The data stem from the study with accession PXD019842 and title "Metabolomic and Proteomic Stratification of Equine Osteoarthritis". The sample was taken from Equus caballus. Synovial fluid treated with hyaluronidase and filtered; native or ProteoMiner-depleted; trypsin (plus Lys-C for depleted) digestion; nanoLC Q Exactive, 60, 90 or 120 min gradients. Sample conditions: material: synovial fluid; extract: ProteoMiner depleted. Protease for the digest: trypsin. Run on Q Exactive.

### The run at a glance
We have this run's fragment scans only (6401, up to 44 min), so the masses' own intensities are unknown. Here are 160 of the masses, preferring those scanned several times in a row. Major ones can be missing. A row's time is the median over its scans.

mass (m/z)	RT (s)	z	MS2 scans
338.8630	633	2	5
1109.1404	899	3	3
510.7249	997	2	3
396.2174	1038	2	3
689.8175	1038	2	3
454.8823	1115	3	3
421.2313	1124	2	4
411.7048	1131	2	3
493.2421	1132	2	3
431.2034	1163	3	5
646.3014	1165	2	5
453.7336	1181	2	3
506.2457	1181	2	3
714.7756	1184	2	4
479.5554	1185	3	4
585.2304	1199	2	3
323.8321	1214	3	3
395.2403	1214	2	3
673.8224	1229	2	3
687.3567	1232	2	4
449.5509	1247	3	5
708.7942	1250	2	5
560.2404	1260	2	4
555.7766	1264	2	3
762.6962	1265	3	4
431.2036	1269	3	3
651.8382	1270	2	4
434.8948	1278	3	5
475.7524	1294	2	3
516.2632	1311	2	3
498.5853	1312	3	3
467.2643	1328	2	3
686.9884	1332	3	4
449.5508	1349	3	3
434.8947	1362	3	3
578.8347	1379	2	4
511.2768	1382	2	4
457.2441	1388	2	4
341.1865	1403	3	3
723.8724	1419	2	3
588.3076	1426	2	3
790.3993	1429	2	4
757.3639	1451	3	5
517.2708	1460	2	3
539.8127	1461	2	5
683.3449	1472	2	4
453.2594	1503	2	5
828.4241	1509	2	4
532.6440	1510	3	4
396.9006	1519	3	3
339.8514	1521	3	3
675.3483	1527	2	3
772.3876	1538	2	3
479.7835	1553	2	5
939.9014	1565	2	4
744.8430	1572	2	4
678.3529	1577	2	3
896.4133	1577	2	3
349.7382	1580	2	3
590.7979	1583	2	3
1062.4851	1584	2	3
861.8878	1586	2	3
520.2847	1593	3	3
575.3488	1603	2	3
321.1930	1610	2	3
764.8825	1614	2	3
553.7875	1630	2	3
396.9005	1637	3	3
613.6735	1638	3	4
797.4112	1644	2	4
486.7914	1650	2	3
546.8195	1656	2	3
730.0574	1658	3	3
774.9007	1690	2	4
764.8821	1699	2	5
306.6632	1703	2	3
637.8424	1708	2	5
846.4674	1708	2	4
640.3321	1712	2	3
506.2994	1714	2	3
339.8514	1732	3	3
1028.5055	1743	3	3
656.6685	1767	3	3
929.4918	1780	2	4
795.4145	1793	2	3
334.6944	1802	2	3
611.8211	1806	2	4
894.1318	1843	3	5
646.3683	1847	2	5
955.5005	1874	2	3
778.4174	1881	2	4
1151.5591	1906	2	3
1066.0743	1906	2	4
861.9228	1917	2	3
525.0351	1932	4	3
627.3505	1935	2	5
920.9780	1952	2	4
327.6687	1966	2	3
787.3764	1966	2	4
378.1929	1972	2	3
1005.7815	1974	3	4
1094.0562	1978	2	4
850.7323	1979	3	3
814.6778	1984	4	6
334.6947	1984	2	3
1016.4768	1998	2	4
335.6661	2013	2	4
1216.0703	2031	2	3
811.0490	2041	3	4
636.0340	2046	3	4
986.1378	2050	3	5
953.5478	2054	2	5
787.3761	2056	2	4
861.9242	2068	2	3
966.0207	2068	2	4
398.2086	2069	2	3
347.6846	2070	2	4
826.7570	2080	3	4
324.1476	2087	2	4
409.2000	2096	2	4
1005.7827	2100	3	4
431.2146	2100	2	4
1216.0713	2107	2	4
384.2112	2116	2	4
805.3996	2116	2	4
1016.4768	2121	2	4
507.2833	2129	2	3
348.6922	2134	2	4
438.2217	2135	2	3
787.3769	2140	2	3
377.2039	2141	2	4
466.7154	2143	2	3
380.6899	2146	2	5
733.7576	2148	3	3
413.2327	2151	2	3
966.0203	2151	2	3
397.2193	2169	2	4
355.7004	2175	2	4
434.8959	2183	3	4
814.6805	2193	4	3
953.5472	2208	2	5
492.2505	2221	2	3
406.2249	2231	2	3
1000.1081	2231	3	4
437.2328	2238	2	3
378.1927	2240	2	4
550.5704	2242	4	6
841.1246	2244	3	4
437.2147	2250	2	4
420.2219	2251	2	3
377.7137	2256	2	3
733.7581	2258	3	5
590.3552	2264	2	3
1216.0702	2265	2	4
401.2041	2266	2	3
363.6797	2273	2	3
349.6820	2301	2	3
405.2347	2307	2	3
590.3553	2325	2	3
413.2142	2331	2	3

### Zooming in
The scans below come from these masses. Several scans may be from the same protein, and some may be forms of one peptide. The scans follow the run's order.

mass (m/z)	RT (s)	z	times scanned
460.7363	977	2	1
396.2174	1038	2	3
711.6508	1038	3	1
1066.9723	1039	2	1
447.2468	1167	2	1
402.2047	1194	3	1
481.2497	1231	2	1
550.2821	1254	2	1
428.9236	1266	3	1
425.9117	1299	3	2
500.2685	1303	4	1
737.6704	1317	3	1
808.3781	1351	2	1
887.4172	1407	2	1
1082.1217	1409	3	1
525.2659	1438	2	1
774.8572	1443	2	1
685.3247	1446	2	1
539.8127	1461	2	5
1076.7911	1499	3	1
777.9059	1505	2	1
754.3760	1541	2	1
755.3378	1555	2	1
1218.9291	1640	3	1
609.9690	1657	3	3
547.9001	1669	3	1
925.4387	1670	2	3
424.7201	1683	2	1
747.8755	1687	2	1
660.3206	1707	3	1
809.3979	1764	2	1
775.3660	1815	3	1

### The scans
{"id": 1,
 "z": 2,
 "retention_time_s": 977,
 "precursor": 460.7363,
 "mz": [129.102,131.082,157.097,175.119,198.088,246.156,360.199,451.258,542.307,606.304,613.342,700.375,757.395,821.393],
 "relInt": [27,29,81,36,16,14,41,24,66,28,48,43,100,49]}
Top hit: VGSAM[Oxidation]VNAR
Conf.: 0.99
From: Coagulation factor XIII A chain (F13A1, F6UZI2)
Ion assignments: 175.119 y1+, 246.156 y2+, 360.199 y3+, 606.304 y5+, 821.393 y8+, 157.097 b2+, 542.307 y5-CH4SO+, 613.342 y6-CH4SO+, 700.375 y7-CH4SO+, 757.395 y8-CH4SO+, 129.102 a2+

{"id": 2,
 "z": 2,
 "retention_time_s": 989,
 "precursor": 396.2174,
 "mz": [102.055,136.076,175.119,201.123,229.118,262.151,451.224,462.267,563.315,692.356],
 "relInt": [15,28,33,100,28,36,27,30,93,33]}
Top hit: VETSISR
Conf.: 0.99
From: C4a anaphylatoxin (LOC100059239, A0A9L0R7H5)
Ion assignments: 175.119 y1+, 262.151 y2+, 462.267 y4+, 563.315 y5+, 692.356 y6+, 229.118 b2+, 201.123 a2+, 102.055 immonium E

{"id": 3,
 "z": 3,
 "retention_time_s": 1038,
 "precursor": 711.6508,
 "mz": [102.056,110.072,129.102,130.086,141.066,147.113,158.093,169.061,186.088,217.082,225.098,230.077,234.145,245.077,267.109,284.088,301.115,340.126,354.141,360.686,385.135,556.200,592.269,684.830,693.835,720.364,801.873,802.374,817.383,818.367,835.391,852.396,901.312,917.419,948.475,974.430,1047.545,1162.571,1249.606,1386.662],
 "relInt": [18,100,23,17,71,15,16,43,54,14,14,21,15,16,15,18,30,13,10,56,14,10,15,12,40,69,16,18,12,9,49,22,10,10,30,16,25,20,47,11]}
Top hit: ANDETSEHSDVIDSRENSK
Conf.: 0.99
From: Secreted phosphoprotein 1 (SPP1, F7AYC1)
Ion assignments: 147.113 y1+, 234.145 y2+, 720.364 y6+, 360.686 y6++, 835.391 y7+, 948.475 y8+, 1047.545 y9+, 1162.571 y10+, 1249.606 y11+, 1386.662 y12+, 693.835 y12++, 801.873 y14++, 852.396 y15++, 974.430 y17++, 186.088 b2+, 301.115 b3+, 129.102 y1-H2O+, 130.086 y1-NH3+, 817.383 y7-H2O+, 818.367 y7-NH3+, 684.830 y12-H2O++, 169.061 b2-NH3+, 284.088 b3-NH3+, 158.093 a2+, 217.082 internal-SE, 225.098 internal-HS, 230.077 internal-ND, 245.077 internal-DE, 267.109 internal-EH, 340.126 internal-HSD, 354.141 internal-SEH, 102.056 immonium E, 110.072 immonium H, 802.374 y14++ M+1

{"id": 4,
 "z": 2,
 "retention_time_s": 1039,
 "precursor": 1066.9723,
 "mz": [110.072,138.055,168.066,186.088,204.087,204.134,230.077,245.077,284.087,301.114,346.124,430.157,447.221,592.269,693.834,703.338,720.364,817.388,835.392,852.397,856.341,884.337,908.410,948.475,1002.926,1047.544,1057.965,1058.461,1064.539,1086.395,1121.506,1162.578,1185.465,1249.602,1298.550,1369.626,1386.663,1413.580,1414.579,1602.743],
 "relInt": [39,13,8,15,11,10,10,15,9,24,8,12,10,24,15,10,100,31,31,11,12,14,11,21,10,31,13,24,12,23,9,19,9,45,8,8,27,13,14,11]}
The same neutral mass as scan 3, at another charge and at about the same time. Shared peaks include that scan's y7+, y8+, y9+, y10+, y11+, y12+, y12++ and y15++.
Top hit: ANDETSEHSDVIDSRENSK
Conf.: 0.99
From: Secreted phosphoprotein 1 (SPP1, F7AYC1)
Ion assignments: 720.364 y6+, 835.392 y7+, 948.475 y8+, 1047.544 y9+, 1162.578 y10+, 1249.602 y11+, 1386.663 y12+, 693.834 y12++, 1602.743 y14+, 852.397 y15++, 186.088 b2+, 301.114 b3+, 430.157 b4+, 884.337 b8+, 1086.395 b10+, 1185.465 b11+, 1298.550 b12+, 1413.580 b13+, 703.338 y6-NH3+, 817.388 y7-H2O+, 1369.626 y12-NH3+, 908.410 y16-NH3++, 284.087 b3-NH3+, 856.341 a8+, 1057.965 prec-H2O++, 1058.461 prec-NH3++, 230.077 internal-ND, 245.077 internal-DE, 346.124 internal-DET, 110.072 immonium H, 1414.579 b13+ M+1

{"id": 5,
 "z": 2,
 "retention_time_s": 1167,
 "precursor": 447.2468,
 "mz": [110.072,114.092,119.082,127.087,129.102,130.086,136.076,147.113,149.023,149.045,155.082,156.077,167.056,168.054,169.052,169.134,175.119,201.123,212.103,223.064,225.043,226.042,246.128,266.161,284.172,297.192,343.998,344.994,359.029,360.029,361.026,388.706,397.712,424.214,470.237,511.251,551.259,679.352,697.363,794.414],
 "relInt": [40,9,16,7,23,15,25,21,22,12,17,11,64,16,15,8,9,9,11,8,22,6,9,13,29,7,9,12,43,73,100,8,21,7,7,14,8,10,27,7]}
Top hit: VPGGLADHK
Conf.: 0.99
From: Decorin (DCN, O46542)
Ion assignments: 147.113 y1+, 284.172 y2+, 470.237 y4+, 697.363 y7+, 794.414 y8+, 397.712 y8++, 129.102 y1-H2O+, 130.086 y1-NH3+, 266.161 y2-H2O+, 679.352 y7-H2O+, 388.706 y8-H2O++, 169.134 a2+, 212.103 internal-PGG, 511.251 internal-PGGLAD, 110.072 immonium H

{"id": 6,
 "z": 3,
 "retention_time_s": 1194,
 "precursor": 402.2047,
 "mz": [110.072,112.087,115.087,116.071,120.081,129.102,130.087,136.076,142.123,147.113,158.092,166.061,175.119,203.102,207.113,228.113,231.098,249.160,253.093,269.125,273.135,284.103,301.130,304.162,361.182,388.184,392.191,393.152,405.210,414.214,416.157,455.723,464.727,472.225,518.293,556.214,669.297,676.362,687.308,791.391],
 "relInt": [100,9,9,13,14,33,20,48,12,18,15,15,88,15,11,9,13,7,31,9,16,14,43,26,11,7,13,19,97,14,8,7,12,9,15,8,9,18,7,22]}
Top hit: IYHDGTITER
Conf.: 0.99
From: Complement factor D (A0A3Q2LBP6)
Ion assignments: 175.119 y1+, 304.162 y2+, 405.210 y3+, 518.293 y4+, 676.362 y6+, 791.391 y7+, 464.727 y8++, 414.214 b3+, 687.308 b6+, 158.092 y1-NH3+, 388.184 y3-NH3+, 455.723 y8-H2O++, 669.297 b6-H2O+, 249.160 a2+, 203.102 internal-TE-CO, 231.098 internal-TE, 253.093 internal-HD, 273.135 internal-YH-CO, 301.130 internal-YH, 416.157 internal-YHD, 110.072 immonium H, 112.087 immonium R-NH3, 136.076 immonium Y

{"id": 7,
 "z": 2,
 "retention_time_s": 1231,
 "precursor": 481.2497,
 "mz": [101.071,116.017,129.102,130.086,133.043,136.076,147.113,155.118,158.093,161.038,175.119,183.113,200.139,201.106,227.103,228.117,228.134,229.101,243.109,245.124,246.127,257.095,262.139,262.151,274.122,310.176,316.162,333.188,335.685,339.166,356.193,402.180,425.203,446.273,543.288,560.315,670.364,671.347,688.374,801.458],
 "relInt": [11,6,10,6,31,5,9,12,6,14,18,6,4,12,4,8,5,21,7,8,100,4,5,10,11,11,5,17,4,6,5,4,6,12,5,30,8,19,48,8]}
Top hit: C[Carbamidomethyl]LQNLASR
Conf.: 0.99
From: Apolipoprotein A-II (APOA2, P83704)
Ion assignments: 175.119 y1+, 262.151 y2+, 333.188 y3+, 446.273 y4+, 560.315 y5+, 688.374 y6+, 801.458 y7+, 274.122 b2+, 402.180 b3+, 158.093 y1-NH3+, 245.124 y2-NH3+, 316.162 y3-NH3+, 543.288 y5-NH3+, 670.364 y6-H2O+, 671.347 y6-NH3+, 335.685 y6-H2O++, 133.043 a1+, 246.127 a2+, 200.139 internal-NL-CO, 228.134 internal-NL, 243.109 internal-QN, 356.193 internal-LQN, 101.071 immonium Q

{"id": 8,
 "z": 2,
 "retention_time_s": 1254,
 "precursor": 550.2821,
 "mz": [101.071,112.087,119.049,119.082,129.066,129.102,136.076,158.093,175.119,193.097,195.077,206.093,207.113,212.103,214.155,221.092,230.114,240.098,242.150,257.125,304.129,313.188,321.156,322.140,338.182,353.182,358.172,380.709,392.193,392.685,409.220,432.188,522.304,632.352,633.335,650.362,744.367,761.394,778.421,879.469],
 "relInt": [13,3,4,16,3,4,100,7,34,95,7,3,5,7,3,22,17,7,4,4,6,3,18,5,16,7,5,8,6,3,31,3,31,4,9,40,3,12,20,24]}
Top hit: GYTQQLAYR
Conf.: 0.99
From: Complement C3 (C3, A0A9L0RG95)
Ion assignments: 175.119 y1+, 338.182 y2+, 409.220 y3+, 522.304 y4+, 650.362 y5+, 778.421 y6+, 879.469 y7+, 221.092 b2+, 322.140 b3+, 158.093 y1-NH3+, 321.156 y2-NH3+, 392.193 y3-NH3+, 633.335 y5-NH3+, 761.394 y6-NH3+, 304.129 b3-H2O+, 432.188 b4-H2O+, 744.367 b7-H2O+, 193.097 a2+, 212.103 internal-TQ-H2O, 214.155 internal-QL-CO, 230.114 internal-TQ, 242.150 internal-QL, 257.125 internal-QQ, 313.188 internal-QLA, 358.172 internal-TQQ, 101.071 immonium Q, 112.087 immonium R-NH3, 136.076 immonium Y

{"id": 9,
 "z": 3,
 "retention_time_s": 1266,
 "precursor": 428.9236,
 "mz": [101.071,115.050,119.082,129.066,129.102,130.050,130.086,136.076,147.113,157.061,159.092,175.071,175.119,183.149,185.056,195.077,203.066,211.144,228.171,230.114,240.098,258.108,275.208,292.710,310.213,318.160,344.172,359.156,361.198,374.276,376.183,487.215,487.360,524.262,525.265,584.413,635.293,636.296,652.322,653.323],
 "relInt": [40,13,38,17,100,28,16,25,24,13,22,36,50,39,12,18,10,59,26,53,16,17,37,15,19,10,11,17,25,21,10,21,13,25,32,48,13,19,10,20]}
Top hit: TQEQLTPLVKK
Conf.: 0.99
From: Apolipoprotein A-II (APOA2, P83704)
Ion assignments: 147.113 y1+, 275.208 y2+, 374.276 y3+, 487.360 y4+, 584.413 y5+, 292.710 y5++, 230.114 b2+, 359.156 b3+, 487.215 b4+, 129.102 y1-H2O+, 130.086 y1-NH3+, 310.213 internal-PLV, 101.071 immonium Q

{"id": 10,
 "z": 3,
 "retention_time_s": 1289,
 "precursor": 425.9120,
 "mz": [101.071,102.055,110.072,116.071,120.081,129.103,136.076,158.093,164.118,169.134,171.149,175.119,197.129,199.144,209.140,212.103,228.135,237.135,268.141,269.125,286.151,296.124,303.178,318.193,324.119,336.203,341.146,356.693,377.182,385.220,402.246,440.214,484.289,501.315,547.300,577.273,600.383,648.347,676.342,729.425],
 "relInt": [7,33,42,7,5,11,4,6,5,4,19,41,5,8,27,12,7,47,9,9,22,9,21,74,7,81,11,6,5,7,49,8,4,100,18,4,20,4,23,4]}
Top hit: HVVPNEVVVQR
Conf.: 0.99
From: Gelsolin (GSN, Q28372)
Ion assignments: 175.119 y1+, 303.178 y2+, 402.246 y3+, 501.315 y4+, 600.383 y5+, 729.425 y6+, 237.135 b2+, 336.203 b3+, 547.300 b5+, 676.342 b6+, 158.093 y1-NH3+, 286.151 y2-NH3+, 385.220 y3-NH3+, 484.289 y4-NH3+, 318.193 b3-H2O+, 209.140 a2+, 648.347 a6+, 169.134 internal-VP-CO, 171.149 internal-VV-CO, 197.129 internal-VP, 199.144 internal-VV, 212.103 internal-PN, 228.135 internal-VQ, 341.146 internal-PNE, 440.214 internal-VPNE, 101.071 immonium Q, 102.055 immonium E, 110.072 immonium H

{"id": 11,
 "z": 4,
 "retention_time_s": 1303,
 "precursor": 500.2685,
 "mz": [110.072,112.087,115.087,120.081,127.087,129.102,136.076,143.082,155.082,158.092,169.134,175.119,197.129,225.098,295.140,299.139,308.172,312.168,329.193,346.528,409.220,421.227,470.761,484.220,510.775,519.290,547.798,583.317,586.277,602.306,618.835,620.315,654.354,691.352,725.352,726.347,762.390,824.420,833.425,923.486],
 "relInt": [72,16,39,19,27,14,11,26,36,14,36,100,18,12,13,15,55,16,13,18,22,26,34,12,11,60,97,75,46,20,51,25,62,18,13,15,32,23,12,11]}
Top hit: VAHPNTAAAAGPVVRPC[Carbamidomethyl]PGR
Conf.: 0.99
From: Alpha-2-HS-glycoprotein (AHSG, A0A5F5Q0V8)
Ion assignments: 175.119 y1+, 329.193 y3+, 586.277 y5+, 421.227 y7++, 470.761 y8++, 519.290 y9++, 346.528 y9+++, 547.798 y10++, 583.317 y11++, 618.835 y12++, 654.354 y13++, 308.172 b3+, 620.315 b6+, 691.352 b7+, 762.390 b8+, 833.425 b9+, 158.092 y1-NH3+, 312.168 y3-NH3+, 725.352 y6-NH3+, 824.420 y7-NH3+, 923.486 y8-NH3+, 510.775 y9-NH3++, 602.306 b6-H2O+, 115.087 internal-AA-CO, 127.087 internal-GP-CO, 143.082 internal-AA, 155.082 internal-GP, 169.134 internal-PV-CO, 197.129 internal-PV, 110.072 immonium H, 112.087 immonium R-NH3

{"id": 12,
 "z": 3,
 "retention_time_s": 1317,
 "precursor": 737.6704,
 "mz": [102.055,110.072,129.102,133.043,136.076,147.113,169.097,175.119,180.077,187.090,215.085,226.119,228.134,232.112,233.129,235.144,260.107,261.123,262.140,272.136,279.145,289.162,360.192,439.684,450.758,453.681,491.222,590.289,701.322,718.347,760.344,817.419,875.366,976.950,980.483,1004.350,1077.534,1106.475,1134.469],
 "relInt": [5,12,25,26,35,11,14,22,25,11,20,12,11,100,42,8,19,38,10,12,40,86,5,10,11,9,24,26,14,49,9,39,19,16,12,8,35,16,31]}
Top hit: C[Carbamidomethyl]VDTNRC[Carbamidomethyl]VEPYVQVSDNR
Conf.: 0.99
From: EGF-containing fibulin-like extracellular matrix protein 2 (EFEMP2, A0A5F5PL54)
Ion assignments: 175.119 y1+, 289.162 y2+, 491.222 y4+, 590.289 y5+, 718.347 y6+, 817.419 y7+, 980.483 y8+, 1077.534 y9+, 260.107 b2+, 453.681 b7++, 1134.469 b9+, 272.136 y2-NH3+, 701.322 y6-NH3+, 133.043 a1+, 232.112 a2+, 1106.475 a9+, 228.134 internal-VQ, 233.129 internal-PY-CO, 261.123 internal-PY, 360.192 internal-PYV, 102.055 immonium E, 136.076 immonium Y

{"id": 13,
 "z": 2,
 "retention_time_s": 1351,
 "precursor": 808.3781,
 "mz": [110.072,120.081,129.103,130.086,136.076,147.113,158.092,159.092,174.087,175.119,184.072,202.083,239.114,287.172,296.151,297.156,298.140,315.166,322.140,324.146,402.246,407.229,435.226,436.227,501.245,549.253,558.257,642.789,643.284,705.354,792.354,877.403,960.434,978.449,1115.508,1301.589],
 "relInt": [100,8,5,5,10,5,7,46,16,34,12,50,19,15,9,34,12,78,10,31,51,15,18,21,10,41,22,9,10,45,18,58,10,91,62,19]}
Top hit: NSLWHTGDTSDQVR
Conf.: 0.99
From: Thrombospondin-4 (THBS4, F7E0P3)
Ion assignments: 175.119 y1+, 402.246 y3+, 705.354 y6+, 877.403 y8+, 978.449 y9+, 1115.508 y10+, 558.257 y10++, 1301.589 y11+, 202.083 b2+, 315.166 b3+, 501.245 b4+, 158.092 y1-NH3+, 960.434 y9-H2O+, 549.253 y10-H2O++, 642.789 y11-NH3++, 184.072 b2-H2O+, 297.156 b3-H2O+, 298.140 b3-NH3+, 174.087 a2+, 287.172 a3+, 239.114 internal-HT, 296.151 internal-WH-CO, 324.146 internal-WH, 110.072 immonium H, 159.092 immonium W

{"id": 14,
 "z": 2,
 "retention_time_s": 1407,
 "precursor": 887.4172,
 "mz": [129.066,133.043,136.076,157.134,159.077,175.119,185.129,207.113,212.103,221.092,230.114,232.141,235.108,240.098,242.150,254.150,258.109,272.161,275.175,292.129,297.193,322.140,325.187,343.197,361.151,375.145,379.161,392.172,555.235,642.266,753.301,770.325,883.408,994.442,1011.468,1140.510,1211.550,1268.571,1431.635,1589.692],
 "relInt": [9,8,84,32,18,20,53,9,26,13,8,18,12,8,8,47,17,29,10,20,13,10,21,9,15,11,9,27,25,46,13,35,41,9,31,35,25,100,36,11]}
Top hit: LASAYGAEQLQSYC[Carbamidomethyl]GR
Conf.: 0.99
From: Galectin-3-binding protein (LGALS3BP, A0A3Q2I8H8)
Ion assignments: 175.119 y1+, 232.141 y2+, 392.172 y3+, 555.235 y4+, 642.266 y5+, 770.325 y6+, 883.408 y7+, 1011.468 y8+, 1140.510 y9+, 1211.550 y10+, 1268.571 y11+, 1431.635 y12+, 1589.692 y14+, 185.129 b2+, 272.161 b3+, 343.197 b4+, 375.145 y3-NH3+, 753.301 y6-NH3+, 994.442 y8-NH3+, 254.150 b3-H2O+, 325.187 b4-H2O+, 157.134 a2+, 129.066 internal-GA, 159.077 internal-AS, 207.113 internal-AY-CO, 212.103 internal-ASA-H2O, 221.092 internal-YG, 230.114 internal-ASA, 235.108 internal-AY, 240.098 internal-EQ-H2O, 242.150 internal-QL, 258.109 internal-EQ, 292.129 internal-AYG, 322.140 internal-SAY, 361.151 internal-QSY-H2O, 379.161 internal-QSY, 133.043 immonium C(cam), 136.076 immonium Y

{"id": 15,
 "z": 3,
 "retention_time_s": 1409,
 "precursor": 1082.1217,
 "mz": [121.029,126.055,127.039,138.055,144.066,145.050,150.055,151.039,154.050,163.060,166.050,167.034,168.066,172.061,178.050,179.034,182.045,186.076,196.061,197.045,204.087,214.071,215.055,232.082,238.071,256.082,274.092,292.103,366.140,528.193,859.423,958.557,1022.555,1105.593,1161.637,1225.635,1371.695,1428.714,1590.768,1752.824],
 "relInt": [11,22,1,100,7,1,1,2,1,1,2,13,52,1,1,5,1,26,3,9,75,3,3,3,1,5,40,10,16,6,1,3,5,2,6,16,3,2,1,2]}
Top hit: no peptide assigned

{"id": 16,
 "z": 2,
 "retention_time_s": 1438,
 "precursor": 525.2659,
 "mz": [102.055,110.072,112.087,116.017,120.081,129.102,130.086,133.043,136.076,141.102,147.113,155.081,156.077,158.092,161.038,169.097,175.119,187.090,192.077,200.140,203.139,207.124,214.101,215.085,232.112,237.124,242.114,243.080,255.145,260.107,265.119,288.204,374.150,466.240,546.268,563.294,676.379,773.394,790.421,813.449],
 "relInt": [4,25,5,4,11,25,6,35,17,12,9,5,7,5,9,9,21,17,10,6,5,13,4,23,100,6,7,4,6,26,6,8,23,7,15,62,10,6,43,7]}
Top hit: C[Carbamidomethyl]VNLPGSFR
Conf.: 0.98
From: EGF-containing fibulin-like extracellular matrix protein 2 (EFEMP2, A0A5F5PL54)
Ion assignments: 175.119 y1+, 466.240 y4+, 563.294 y5+, 676.379 y6+, 790.421 y7+, 260.107 b2+, 374.150 b3+, 158.092 y1-NH3+, 546.268 y5-NH3+, 773.394 y7-NH3+, 133.043 a1+, 232.112 a2+, 155.081 internal-PG, 242.114 internal-PGS, 112.087 immonium R-NH3, 120.081 immonium F

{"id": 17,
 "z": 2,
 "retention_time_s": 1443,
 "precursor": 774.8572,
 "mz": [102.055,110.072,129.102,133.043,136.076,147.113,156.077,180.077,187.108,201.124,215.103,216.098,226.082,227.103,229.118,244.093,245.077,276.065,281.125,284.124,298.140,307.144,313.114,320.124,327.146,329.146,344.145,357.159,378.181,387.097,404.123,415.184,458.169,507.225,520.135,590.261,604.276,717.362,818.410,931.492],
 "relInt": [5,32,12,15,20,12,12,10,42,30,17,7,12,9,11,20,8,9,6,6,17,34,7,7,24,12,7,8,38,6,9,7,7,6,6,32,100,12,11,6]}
Top hit: DVNEC[Carbamidomethyl]LTIPEAC[Carbamidomethyl]K
Conf.: 0.99
From: EGF-containing fibulin-like extracellular matrix protein 2 (EFEMP2, A0A5F5PL54)
Ion assignments: 147.113 y1+, 307.144 y2+, 378.181 y3+, 507.225 y4+, 604.276 y5+, 717.362 y6+, 818.410 y7+, 931.492 y8+, 215.103 b2+, 329.146 b3+, 129.102 y1-H2O+, 187.108 a2+, 216.098 internal-NE-CO, 226.082 internal-NE-H2O, 227.103 internal-PE, 244.093 internal-NE, 298.140 internal-PEA, 404.123 internal-NEC[Carbamidomethyl], 458.169 internal-PEAC[Carbamidomethyl], 102.055 immonium E, 133.043 immonium C(cam)

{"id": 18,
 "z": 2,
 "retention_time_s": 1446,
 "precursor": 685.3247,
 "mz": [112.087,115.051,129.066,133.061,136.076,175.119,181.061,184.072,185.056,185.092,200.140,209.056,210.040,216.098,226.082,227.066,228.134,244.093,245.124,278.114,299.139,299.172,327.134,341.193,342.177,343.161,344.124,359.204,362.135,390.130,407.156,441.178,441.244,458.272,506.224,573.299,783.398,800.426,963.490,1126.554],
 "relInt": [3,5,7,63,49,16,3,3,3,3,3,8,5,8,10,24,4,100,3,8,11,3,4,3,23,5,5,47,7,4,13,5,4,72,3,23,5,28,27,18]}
Top hit: DQYYNIDVPSR
Conf.: 0.99
From: SMB domain-containing protein (F6VTD3)
Ion assignments: 175.119 y1+, 359.204 y3+, 458.272 y4+, 573.299 y5+, 800.426 y7+, 963.490 y8+, 1126.554 y9+, 244.093 b2+, 407.156 b3+, 245.124 y2-NH3+, 341.193 y3-H2O+, 342.177 y3-NH3+, 441.244 y4-NH3+, 783.398 y7-NH3+, 226.082 b2-H2O+, 227.066 b2-NH3+, 390.130 b3-NH3+, 216.098 a2+, 185.092 internal-PS, 200.140 internal-NI-CO, 228.134 internal-NI, 278.114 internal-YN, 299.139 internal-YY-CO, 327.134 internal-YY, 343.161 internal-NID, 441.178 internal-YYN, 506.224 internal-YNID, 112.087 immonium R-NH3, 136.076 immonium Y

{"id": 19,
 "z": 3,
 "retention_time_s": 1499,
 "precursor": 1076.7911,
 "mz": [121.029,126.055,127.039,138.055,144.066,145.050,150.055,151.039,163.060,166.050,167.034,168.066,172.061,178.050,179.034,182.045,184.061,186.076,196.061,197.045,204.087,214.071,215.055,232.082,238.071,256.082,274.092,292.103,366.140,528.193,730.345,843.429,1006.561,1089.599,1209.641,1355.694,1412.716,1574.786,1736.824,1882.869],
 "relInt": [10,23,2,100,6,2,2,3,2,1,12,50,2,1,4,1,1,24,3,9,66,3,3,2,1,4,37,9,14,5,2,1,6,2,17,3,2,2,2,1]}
Top hit: unknown

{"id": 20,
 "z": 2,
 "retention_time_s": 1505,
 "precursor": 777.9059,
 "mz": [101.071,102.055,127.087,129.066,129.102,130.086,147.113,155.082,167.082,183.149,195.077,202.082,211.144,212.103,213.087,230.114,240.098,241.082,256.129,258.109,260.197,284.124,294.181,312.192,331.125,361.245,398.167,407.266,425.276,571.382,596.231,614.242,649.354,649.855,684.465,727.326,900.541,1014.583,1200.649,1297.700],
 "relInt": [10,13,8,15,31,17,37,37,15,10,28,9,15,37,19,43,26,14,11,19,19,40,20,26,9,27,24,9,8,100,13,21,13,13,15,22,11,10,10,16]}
Top hit: QEPGENSEIPLTLK
Conf.: 0.99
From: Glutathione peroxidase (GPX3, A0A9L0SW24)
Ion assignments: 147.113 y1+, 260.197 y2+, 361.245 y3+, 571.382 y5+, 684.465 y6+, 900.541 y8+, 1014.583 y9+, 1200.649 y11+, 1297.700 y12+, 649.354 y12++, 258.109 b2+, 129.102 y1-H2O+, 130.086 y1-NH3+, 240.098 b2-H2O+, 241.082 b2-NH3+, 101.071 a1+, 230.114 a2+, 127.087 internal-PG-CO, 155.082 internal-PG, 183.149 internal-IP-CO, 202.082 internal-NS, 211.144 internal-IP, 284.124 internal-EPG, 294.181 internal-PLT-H2O, 312.192 internal-PLT, 331.125 internal-ENS, 398.167 internal-PGEN, 425.276 internal-IPLT, 614.242 internal-PGENSE, 102.055 immonium E, 649.855 y12++ M+1

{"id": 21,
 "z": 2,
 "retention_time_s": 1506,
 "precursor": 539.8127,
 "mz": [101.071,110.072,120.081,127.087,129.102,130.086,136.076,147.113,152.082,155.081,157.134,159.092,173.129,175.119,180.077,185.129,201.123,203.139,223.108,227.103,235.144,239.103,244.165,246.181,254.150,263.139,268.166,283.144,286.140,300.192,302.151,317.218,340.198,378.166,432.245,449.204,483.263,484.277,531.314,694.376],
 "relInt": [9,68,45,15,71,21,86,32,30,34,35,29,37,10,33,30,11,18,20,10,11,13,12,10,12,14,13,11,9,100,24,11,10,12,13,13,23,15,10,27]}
Top hit: LATVYVDAVK
Conf.: 0.99
From: Apolipoprotein A-I (APOA1, A0A9L0RR06)
Ion assignments: 147.113 y1+, 246.181 y2+, 317.218 y3+, 432.245 y4+, 531.314 y5+, 694.376 y6+, 185.129 b2+, 129.102 y1-H2O+, 130.086 y1-NH3+, 300.192 y3-NH3+, 268.166 b3-H2O+, 157.134 a2+, 173.129 internal-TV-CO, 201.123 internal-TV, 235.144 internal-VY-CO, 263.139 internal-VY, 286.140 internal-VDA, 378.166 internal-YVD, 449.204 internal-YVDA, 136.076 immonium Y

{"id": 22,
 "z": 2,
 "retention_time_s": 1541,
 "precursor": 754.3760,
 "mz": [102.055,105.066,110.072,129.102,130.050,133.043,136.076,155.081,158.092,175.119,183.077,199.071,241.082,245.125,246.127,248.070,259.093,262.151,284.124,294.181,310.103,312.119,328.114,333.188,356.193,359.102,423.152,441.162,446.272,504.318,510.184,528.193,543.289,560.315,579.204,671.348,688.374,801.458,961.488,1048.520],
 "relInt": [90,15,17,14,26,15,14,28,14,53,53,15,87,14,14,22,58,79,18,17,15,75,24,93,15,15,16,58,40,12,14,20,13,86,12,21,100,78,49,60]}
Top hit: TYANPC[Carbamidomethyl]QLRAASR
Conf.: 0.95
From: Serine protease HTRA1 (HTRA1, A0A3Q2H9Q8)
Ion assignments: 175.119 y1+, 262.151 y2+, 333.188 y3+, 560.315 y5+, 801.458 y7+, 961.488 y8+, 158.092 y1-NH3+, 245.125 y2-NH3+, 543.289 y5-NH3+, 133.043 immonium C(cam), 136.076 immonium Y

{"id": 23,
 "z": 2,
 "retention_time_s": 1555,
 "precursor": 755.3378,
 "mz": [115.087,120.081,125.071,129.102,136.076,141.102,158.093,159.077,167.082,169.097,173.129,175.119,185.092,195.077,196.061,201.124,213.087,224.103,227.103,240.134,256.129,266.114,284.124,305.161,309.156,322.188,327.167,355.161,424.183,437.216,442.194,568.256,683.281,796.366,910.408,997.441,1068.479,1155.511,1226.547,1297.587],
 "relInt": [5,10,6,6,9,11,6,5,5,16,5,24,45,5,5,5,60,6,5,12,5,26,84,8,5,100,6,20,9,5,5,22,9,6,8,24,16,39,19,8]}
Top hit: DPAASASNLDMDFR
Conf.: 0.99
From: Phospholipid transfer protein (PLTP, F7CR03)
Ion assignments: 175.119 y1+, 322.188 y2+, 437.216 y3+, 568.256 y4+, 683.281 y5+, 796.366 y6+, 910.408 y7+, 997.441 y8+, 1068.479 y9+, 1155.511 y10+, 1226.547 y11+, 1297.587 y12+, 213.087 b2+, 284.124 b3+, 355.161 b4+, 442.194 b5+, 158.093 y1-NH3+, 305.161 y2-NH3+, 195.077 b2-H2O+, 266.114 b3-H2O+, 424.183 b5-H2O+, 185.092 a2+, 256.129 a3+, 327.167 a4+, 141.102 internal-PA-CO, 159.077 internal-AS, 169.097 internal-PA, 240.134 internal-PAA, 120.081 immonium F

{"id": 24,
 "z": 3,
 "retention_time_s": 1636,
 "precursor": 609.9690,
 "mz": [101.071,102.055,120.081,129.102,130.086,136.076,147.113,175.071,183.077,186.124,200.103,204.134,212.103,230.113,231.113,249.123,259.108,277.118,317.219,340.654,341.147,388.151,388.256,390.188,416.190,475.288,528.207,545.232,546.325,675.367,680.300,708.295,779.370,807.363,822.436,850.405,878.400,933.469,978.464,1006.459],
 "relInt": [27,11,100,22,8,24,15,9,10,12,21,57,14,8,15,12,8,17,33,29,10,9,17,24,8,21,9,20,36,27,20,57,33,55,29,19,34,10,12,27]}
Top hit: DSGREYVAQFEASALGK
Conf.: 0.99
From: Apolipoprotein A-I (APOA1, A0A9L0RR06)
Ion assignments: 147.113 y1+, 204.134 y2+, 317.219 y3+, 388.256 y4+, 475.288 y5+, 546.325 y6+, 675.367 y7+, 822.436 y8+, 416.190 b4+, 545.232 b5+, 708.295 b6+, 807.363 b7+, 878.400 b8+, 1006.459 b9+, 129.102 y1-H2O+, 130.086 y1-NH3+, 186.124 y2-H2O+, 933.469 y9-NH3+, 528.207 b5-NH3+, 175.071 a2+, 680.300 a6+, 779.370 a7+, 850.405 a8+, 978.464 a9+, 200.103 internal-AQ, 212.103 internal-ASA-H2O, 230.113 internal-ASA, 249.123 internal-FE-CO, 259.108 internal-FE-H2O, 277.118 internal-FE, 101.071 immonium Q, 102.055 immonium E, 120.081 immonium F, 136.076 immonium Y

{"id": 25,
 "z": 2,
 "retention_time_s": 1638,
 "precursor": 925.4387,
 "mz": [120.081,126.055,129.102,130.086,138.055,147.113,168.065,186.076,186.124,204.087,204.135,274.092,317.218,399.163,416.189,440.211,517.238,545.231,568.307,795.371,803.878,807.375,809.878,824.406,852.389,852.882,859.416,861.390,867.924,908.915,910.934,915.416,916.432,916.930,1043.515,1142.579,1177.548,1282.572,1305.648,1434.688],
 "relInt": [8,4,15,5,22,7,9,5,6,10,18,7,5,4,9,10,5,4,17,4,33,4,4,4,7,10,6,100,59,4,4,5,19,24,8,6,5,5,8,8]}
Top hit: no peptide assigned

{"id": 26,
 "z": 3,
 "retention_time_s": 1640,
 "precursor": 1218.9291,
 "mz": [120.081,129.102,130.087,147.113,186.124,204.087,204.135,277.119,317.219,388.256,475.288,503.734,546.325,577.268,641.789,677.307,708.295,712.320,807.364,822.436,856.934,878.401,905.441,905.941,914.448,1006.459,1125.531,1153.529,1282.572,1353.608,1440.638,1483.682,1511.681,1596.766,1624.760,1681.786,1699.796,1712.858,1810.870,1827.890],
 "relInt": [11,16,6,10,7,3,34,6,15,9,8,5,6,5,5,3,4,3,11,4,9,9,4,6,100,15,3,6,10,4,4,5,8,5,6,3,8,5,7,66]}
Top hit: ALEAEPDNPEFNIGYAITVYRLD[Carbamidomethyl]DSDREGSIK
Conf.: 0.30
From: Interferon induced protein with tetratricopeptide repeats 5 (IFIT5, A0A9L0TSZ4), if the peptide is right
Ion assignments: 147.113 y1+, 1006.459 y9+, 503.734 y9++, 1810.870 y15+, 905.941 y15++, 1440.638 b13+, 1483.682 b26++, 129.102 y1-H2O+, 130.087 y1-NH3+, 120.081 immonium F

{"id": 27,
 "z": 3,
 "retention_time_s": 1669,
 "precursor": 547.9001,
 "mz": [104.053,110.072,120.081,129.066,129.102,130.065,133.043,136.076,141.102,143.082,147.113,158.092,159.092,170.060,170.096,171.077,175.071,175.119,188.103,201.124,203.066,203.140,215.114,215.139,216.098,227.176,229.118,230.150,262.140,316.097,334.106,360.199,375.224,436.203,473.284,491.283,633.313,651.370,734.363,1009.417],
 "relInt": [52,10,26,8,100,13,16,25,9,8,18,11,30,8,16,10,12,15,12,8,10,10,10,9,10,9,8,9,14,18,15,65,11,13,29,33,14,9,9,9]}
Top hit: DSMIWDC[Carbamidomethyl]TC[Carbamidomethyl]IGAGR
Conf.: 0.99
From: Fibronectin (FN1, Q28377)
Ion assignments: 175.119 y1+, 360.199 y4+, 473.284 y5+, 633.313 y6+, 734.363 y7+, 1009.417 y9+, 203.066 b2+, 334.106 b3+, 158.092 y1-NH3+, 215.114 y2-NH3+, 316.097 b3-H2O+, 175.071 a2+, 129.066 internal-GA, 104.053 immonium M, 133.043 immonium C(cam), 159.092 immonium W

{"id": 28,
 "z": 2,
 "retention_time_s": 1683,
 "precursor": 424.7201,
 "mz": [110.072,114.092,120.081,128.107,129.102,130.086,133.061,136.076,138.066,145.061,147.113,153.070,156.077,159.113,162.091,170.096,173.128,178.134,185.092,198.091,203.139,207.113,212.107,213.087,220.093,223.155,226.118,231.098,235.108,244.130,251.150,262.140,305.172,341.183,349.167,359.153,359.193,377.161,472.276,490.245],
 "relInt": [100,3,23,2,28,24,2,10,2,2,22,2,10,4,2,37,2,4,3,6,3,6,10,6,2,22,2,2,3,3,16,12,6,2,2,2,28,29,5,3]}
Top hit: RMALDDK
Conf.: 0.95
From: RAD51 associated protein 1 (RAD51AP1, F6QUM7)
Ion assignments: 147.113 y1+, 262.140 y2+, 377.161 y3+, 490.245 y4+, 359.193 b3+, 472.276 b4+, 129.102 y1-H2O+, 130.086 y1-NH3+, 244.130 y2-H2O+, 359.153 y3-H2O+

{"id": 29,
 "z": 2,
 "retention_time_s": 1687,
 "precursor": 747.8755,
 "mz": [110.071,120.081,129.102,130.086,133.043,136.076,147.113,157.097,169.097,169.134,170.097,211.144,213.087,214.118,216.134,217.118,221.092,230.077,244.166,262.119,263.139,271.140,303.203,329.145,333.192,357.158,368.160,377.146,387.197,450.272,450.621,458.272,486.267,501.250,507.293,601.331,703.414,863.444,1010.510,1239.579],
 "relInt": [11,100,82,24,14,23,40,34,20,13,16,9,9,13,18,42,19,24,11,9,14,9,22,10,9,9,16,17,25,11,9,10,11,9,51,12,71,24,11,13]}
Top hit: VGVNDFC[Carbamidomethyl]PVGFGVK
Conf.: 0.99
From: Biglycan (BGN, O46403)
Ion assignments: 147.113 y1+, 303.203 y3+, 450.272 y4+, 507.293 y5+, 703.414 y7+, 863.444 y8+, 1010.510 y9+, 1239.579 y11+, 157.097 b2+, 130.086 y1-NH3+, 129.102 a2+, 214.118 internal-VN, 230.077 internal-ND, 262.119 internal-GFG, 271.140 internal-GVN, 329.145 internal-VND, 357.158 internal-C[Carbamidomethyl]PV, 377.146 internal-NDF, 120.081 immonium F, 133.043 immonium C(cam)

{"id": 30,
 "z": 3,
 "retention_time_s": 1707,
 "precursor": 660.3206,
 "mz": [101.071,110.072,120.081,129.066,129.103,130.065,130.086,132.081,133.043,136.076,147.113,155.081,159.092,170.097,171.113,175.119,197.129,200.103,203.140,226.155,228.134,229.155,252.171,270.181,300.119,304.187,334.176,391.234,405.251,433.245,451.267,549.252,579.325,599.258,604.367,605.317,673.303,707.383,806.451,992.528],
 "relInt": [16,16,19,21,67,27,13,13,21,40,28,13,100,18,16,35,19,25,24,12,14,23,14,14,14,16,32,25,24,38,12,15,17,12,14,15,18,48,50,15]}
Top hit: QIC[Carbamidomethyl]TNPSDAWVQQYIR
Conf.: 0.90
From: C-C motif chemokine (F6RLX6)
Ion assignments: 175.119 y1+, 451.267 y3+, 579.325 y4+, 707.383 y5+, 806.451 y6+, 992.528 y7+, 599.258 b5-H2O+, 101.071 a1+, 300.119 internal-PSD, 133.043 immonium C(cam), 136.076 immonium Y, 159.092 immonium W

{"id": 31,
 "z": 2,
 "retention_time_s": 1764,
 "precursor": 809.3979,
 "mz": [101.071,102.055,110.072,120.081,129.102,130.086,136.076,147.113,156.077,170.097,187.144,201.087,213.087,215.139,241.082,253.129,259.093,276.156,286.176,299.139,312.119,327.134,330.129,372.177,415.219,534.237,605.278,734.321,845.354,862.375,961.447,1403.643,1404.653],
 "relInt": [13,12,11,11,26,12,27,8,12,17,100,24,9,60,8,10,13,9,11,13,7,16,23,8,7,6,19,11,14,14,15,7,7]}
Top hit: TLAEELVQEAEEEK
Conf.: 0.99
From: Olfactomedin like 1 (OLFML1, F6QLR9)
Ion assignments: 147.113 y1+, 276.156 y2+, 534.237 y4+, 605.278 y5+, 734.321 y6+, 862.375 y7+, 961.447 y8+, 1403.643 y12+, 215.139 b2+, 286.176 b3+, 415.219 b4+, 129.102 y1-H2O+, 130.086 y1-NH3+, 845.354 y7-NH3+, 187.144 a2+, 201.087 internal-AE, 241.082 internal-EE-H2O, 259.093 internal-EE, 312.119 internal-AEE-H2O, 330.129 internal-AEE, 372.177 internal-EEL, 101.071 immonium Q, 102.055 immonium E, 1404.653 y12+ M+1

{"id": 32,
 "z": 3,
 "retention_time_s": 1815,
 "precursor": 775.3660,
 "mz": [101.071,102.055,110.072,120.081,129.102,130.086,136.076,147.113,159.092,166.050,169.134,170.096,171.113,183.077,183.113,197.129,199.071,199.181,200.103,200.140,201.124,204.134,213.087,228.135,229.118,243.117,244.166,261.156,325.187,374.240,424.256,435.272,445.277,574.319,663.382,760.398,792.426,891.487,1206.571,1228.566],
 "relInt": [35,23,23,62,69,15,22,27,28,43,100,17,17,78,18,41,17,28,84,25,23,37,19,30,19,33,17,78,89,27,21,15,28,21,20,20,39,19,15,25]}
Top hit: AQPVQVAEGSEPDSFWEALGGK with a sodium ion in place of a proton (+21.982 Da); the site is not settled
Conf.: 0.40
From: Gelsolin (GSN, Q28372), if the peptide is right
Ion assignments: 147.113 y1+, 204.134 y2+, 261.156 y3+, 374.240 y4+, 445.277 y5+, 574.319 y6+, 760.398 y7+, 1228.566 y11+, 200.103 b2+, 129.102 y1-H2O+, 130.086 y1-NH3+, 183.077 b2-NH3+, 228.135 internal-LGG, 325.187 internal-QPV, 424.256 internal-PVQV, 101.071 immonium Q, 102.055 immonium E, 120.081 immonium F, 159.092 immonium W

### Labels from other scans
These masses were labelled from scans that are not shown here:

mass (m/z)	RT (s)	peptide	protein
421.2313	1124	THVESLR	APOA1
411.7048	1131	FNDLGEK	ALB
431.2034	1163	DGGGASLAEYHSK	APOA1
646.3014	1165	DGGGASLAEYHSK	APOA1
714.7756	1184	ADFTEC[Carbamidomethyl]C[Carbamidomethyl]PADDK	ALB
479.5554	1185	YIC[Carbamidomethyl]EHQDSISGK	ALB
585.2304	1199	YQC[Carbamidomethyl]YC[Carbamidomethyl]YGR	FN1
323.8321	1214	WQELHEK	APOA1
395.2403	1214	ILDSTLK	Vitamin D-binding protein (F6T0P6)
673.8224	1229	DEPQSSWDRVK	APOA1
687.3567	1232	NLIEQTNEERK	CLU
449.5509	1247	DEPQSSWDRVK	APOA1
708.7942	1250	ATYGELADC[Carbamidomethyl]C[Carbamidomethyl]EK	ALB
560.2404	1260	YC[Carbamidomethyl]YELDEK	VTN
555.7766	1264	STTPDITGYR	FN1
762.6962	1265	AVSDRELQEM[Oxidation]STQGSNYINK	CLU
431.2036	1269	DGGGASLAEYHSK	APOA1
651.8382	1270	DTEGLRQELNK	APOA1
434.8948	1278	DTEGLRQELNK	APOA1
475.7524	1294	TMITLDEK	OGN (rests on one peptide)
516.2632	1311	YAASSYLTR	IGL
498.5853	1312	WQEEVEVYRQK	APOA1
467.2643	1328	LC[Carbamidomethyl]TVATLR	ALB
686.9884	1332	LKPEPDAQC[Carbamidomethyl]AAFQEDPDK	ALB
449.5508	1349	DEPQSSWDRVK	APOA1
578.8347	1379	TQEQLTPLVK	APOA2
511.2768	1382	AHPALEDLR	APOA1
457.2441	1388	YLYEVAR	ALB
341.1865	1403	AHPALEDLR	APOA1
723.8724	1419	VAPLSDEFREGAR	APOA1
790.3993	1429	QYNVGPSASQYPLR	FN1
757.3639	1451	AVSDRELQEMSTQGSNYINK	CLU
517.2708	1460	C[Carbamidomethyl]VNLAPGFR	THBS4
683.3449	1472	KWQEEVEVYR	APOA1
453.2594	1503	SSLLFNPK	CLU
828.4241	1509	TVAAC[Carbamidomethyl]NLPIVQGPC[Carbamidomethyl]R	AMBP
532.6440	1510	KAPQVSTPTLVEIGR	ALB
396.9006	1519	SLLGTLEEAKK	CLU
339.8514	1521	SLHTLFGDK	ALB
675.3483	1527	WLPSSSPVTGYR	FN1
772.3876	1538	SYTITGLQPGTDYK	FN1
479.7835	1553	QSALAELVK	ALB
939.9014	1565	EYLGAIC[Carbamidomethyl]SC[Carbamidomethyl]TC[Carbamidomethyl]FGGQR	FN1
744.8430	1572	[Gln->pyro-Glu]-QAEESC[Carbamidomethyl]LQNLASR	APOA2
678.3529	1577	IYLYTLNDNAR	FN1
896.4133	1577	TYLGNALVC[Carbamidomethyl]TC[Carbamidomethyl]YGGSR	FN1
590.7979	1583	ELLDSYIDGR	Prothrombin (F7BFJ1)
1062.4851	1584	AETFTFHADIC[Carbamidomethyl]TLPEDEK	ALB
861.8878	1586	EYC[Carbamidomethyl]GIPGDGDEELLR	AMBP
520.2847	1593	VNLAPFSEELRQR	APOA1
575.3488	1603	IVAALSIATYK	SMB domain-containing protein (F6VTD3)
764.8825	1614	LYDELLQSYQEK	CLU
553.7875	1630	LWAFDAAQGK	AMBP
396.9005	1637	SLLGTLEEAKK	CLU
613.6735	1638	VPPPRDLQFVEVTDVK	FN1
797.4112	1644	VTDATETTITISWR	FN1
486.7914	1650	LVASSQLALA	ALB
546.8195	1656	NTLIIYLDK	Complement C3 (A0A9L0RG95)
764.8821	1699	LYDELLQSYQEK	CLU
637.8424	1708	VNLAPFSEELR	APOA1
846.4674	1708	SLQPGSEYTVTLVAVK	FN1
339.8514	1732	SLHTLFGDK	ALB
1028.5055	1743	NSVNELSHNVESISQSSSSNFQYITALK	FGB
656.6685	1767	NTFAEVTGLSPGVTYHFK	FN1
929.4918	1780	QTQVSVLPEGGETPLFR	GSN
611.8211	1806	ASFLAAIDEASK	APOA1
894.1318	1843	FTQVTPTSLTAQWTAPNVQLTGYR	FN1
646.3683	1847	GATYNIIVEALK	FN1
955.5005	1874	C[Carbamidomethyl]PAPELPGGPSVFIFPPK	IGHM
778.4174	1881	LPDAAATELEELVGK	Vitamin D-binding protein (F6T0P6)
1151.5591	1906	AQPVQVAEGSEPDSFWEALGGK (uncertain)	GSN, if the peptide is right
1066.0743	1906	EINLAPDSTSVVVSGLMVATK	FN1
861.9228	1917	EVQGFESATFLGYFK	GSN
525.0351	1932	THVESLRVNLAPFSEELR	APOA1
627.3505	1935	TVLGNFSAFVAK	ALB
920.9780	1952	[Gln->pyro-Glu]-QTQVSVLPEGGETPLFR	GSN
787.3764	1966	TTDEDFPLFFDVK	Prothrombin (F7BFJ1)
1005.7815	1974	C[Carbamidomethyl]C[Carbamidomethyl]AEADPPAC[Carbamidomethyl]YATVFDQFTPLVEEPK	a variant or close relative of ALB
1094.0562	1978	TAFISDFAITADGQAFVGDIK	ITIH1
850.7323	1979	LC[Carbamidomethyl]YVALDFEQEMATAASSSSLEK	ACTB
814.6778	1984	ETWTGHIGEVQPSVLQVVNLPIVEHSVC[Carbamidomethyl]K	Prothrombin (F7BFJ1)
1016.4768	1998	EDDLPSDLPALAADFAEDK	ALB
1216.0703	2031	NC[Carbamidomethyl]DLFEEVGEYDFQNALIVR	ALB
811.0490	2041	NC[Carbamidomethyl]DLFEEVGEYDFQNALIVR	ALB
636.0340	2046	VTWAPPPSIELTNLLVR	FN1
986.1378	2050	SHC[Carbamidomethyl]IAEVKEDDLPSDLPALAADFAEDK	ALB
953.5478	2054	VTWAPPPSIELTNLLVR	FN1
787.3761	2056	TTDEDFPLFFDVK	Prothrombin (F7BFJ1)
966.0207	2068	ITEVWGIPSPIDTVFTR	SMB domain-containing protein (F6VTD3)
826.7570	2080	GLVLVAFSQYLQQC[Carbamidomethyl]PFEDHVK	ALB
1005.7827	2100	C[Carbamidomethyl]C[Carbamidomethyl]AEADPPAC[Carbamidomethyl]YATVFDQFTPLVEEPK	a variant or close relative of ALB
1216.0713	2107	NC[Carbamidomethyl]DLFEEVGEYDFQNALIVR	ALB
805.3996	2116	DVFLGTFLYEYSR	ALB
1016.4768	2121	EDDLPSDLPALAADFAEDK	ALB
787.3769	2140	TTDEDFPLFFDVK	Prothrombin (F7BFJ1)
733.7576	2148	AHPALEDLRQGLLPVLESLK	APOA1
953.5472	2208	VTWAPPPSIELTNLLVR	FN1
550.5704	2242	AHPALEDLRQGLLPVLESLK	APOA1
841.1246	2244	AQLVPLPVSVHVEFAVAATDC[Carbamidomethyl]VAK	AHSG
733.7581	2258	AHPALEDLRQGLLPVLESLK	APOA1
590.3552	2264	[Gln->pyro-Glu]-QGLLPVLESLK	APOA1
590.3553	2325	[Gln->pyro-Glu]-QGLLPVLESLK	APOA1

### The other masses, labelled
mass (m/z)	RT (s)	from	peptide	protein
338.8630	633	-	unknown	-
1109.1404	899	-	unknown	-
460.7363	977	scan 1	VGSAM[Oxidation]VNAR	F13A1
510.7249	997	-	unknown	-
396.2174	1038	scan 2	VETSISR	C4a anaphylatoxin (A0A9L0R7H5)
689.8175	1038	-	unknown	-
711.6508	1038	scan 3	ANDETSEHSDVIDSRENSK	SPP1
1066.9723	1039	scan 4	ANDETSEHSDVIDSRENSK	SPP1
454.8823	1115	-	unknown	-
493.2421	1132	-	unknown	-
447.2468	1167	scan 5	VPGGLADHK	DCN
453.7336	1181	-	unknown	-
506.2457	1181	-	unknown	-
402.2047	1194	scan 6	IYHDGTITER	Complement factor D (A0A3Q2LBP6)
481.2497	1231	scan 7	C[Carbamidomethyl]LQNLASR	APOA2
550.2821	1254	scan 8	GYTQQLAYR	Complement C3 (A0A9L0RG95)
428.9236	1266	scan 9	TQEQLTPLVKK	APOA2
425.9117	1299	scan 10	HVVPNEVVVQR	GSN
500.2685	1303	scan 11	VAHPNTAAAAGPVVRPC[Carbamidomethyl]PGR	AHSG
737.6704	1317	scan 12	C[Carbamidomethyl]VDTNRC[Carbamidomethyl]VEPYVQVSDNR	EFEMP2
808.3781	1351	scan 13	NSLWHTGDTSDQVR	THBS4
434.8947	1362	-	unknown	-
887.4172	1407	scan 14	LASAYGAEQLQSYC[Carbamidomethyl]GR	LGALS3BP
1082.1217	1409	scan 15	unknown	-
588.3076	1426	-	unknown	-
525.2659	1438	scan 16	C[Carbamidomethyl]VNLPGSFR	EFEMP2
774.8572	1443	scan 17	DVNEC[Carbamidomethyl]LTIPEAC[Carbamidomethyl]K	EFEMP2
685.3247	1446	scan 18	DQYYNIDVPSR	SMB domain-containing protein (F6VTD3)
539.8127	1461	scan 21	LATVYVDAVK	APOA1
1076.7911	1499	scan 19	unknown	-
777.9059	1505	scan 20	QEPGENSEIPLTLK	GPX3
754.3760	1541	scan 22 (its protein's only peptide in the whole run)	TYANPC[Carbamidomethyl]QLRAASR	HTRA1 (rests on one peptide)
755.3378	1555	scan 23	DPAASASNLDMDFR	PLTP
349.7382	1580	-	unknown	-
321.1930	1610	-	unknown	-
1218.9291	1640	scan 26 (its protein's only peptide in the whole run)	ALEAEPDNPEFNIGYAITVYRLD[Carbamidomethyl]DSDREGSIK (only a guess)	IFIT5, if the peptide is right (rests on one peptide)
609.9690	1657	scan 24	DSGREYVAQFEASALGK	APOA1
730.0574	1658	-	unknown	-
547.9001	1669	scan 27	DSMIWDC[Carbamidomethyl]TC[Carbamidomethyl]IGAGR	FN1
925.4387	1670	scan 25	unknown	-
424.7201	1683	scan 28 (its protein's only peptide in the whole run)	RMALDDK	RAD51AP1 (rests on one peptide)
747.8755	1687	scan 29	VGVNDFC[Carbamidomethyl]PVGFGVK	BGN
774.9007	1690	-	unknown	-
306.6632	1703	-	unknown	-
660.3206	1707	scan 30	QIC[Carbamidomethyl]TNPSDAWVQQYIR	C-C motif chemokine (F6RLX6)
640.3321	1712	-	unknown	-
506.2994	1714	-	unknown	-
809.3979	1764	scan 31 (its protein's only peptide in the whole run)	TLAEELVQEAEEEK	OLFML1 (rests on one peptide)
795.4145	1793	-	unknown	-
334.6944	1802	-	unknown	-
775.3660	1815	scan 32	AQPVQVAEGSEPDSFWEALGGK with a sodium ion in place of a proton (+21.982 Da) (unlocalised) (only a guess)	GSN, if the peptide is right
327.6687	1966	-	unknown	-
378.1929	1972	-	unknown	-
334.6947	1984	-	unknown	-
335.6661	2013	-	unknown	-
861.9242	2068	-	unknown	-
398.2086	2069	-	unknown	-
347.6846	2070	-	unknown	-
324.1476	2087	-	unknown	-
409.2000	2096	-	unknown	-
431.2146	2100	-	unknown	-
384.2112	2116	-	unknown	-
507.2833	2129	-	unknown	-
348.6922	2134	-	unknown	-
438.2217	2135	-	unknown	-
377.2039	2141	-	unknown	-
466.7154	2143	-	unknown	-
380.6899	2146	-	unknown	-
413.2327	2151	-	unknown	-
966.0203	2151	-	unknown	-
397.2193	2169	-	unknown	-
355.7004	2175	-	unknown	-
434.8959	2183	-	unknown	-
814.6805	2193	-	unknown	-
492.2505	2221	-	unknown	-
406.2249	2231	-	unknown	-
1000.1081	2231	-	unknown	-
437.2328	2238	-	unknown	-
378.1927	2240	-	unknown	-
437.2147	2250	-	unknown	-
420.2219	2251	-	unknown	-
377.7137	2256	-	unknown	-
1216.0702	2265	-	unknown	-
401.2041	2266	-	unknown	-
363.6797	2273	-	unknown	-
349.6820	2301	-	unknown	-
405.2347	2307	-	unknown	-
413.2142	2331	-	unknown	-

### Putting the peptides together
- Scans 7 and 9: 2 peptides of Apolipoprotein A-II (APOA2, P83704). These scans cover residues 6-13 and 45-55 of its 76 residues.
- Scans 12, 16 and 17: 3 peptides of EGF-containing fibulin-like extracellular matrix protein 2 (EFEMP2, A0A5F5PL54). These scans cover residues 128-140, 251-259 and 383-400 of its 517 residues.
- Scans 21 and 24: 2 peptides of Apolipoprotein A-I (APOA1, A0A9L0RR06). These scans cover residues 37-63 of its 251 residues.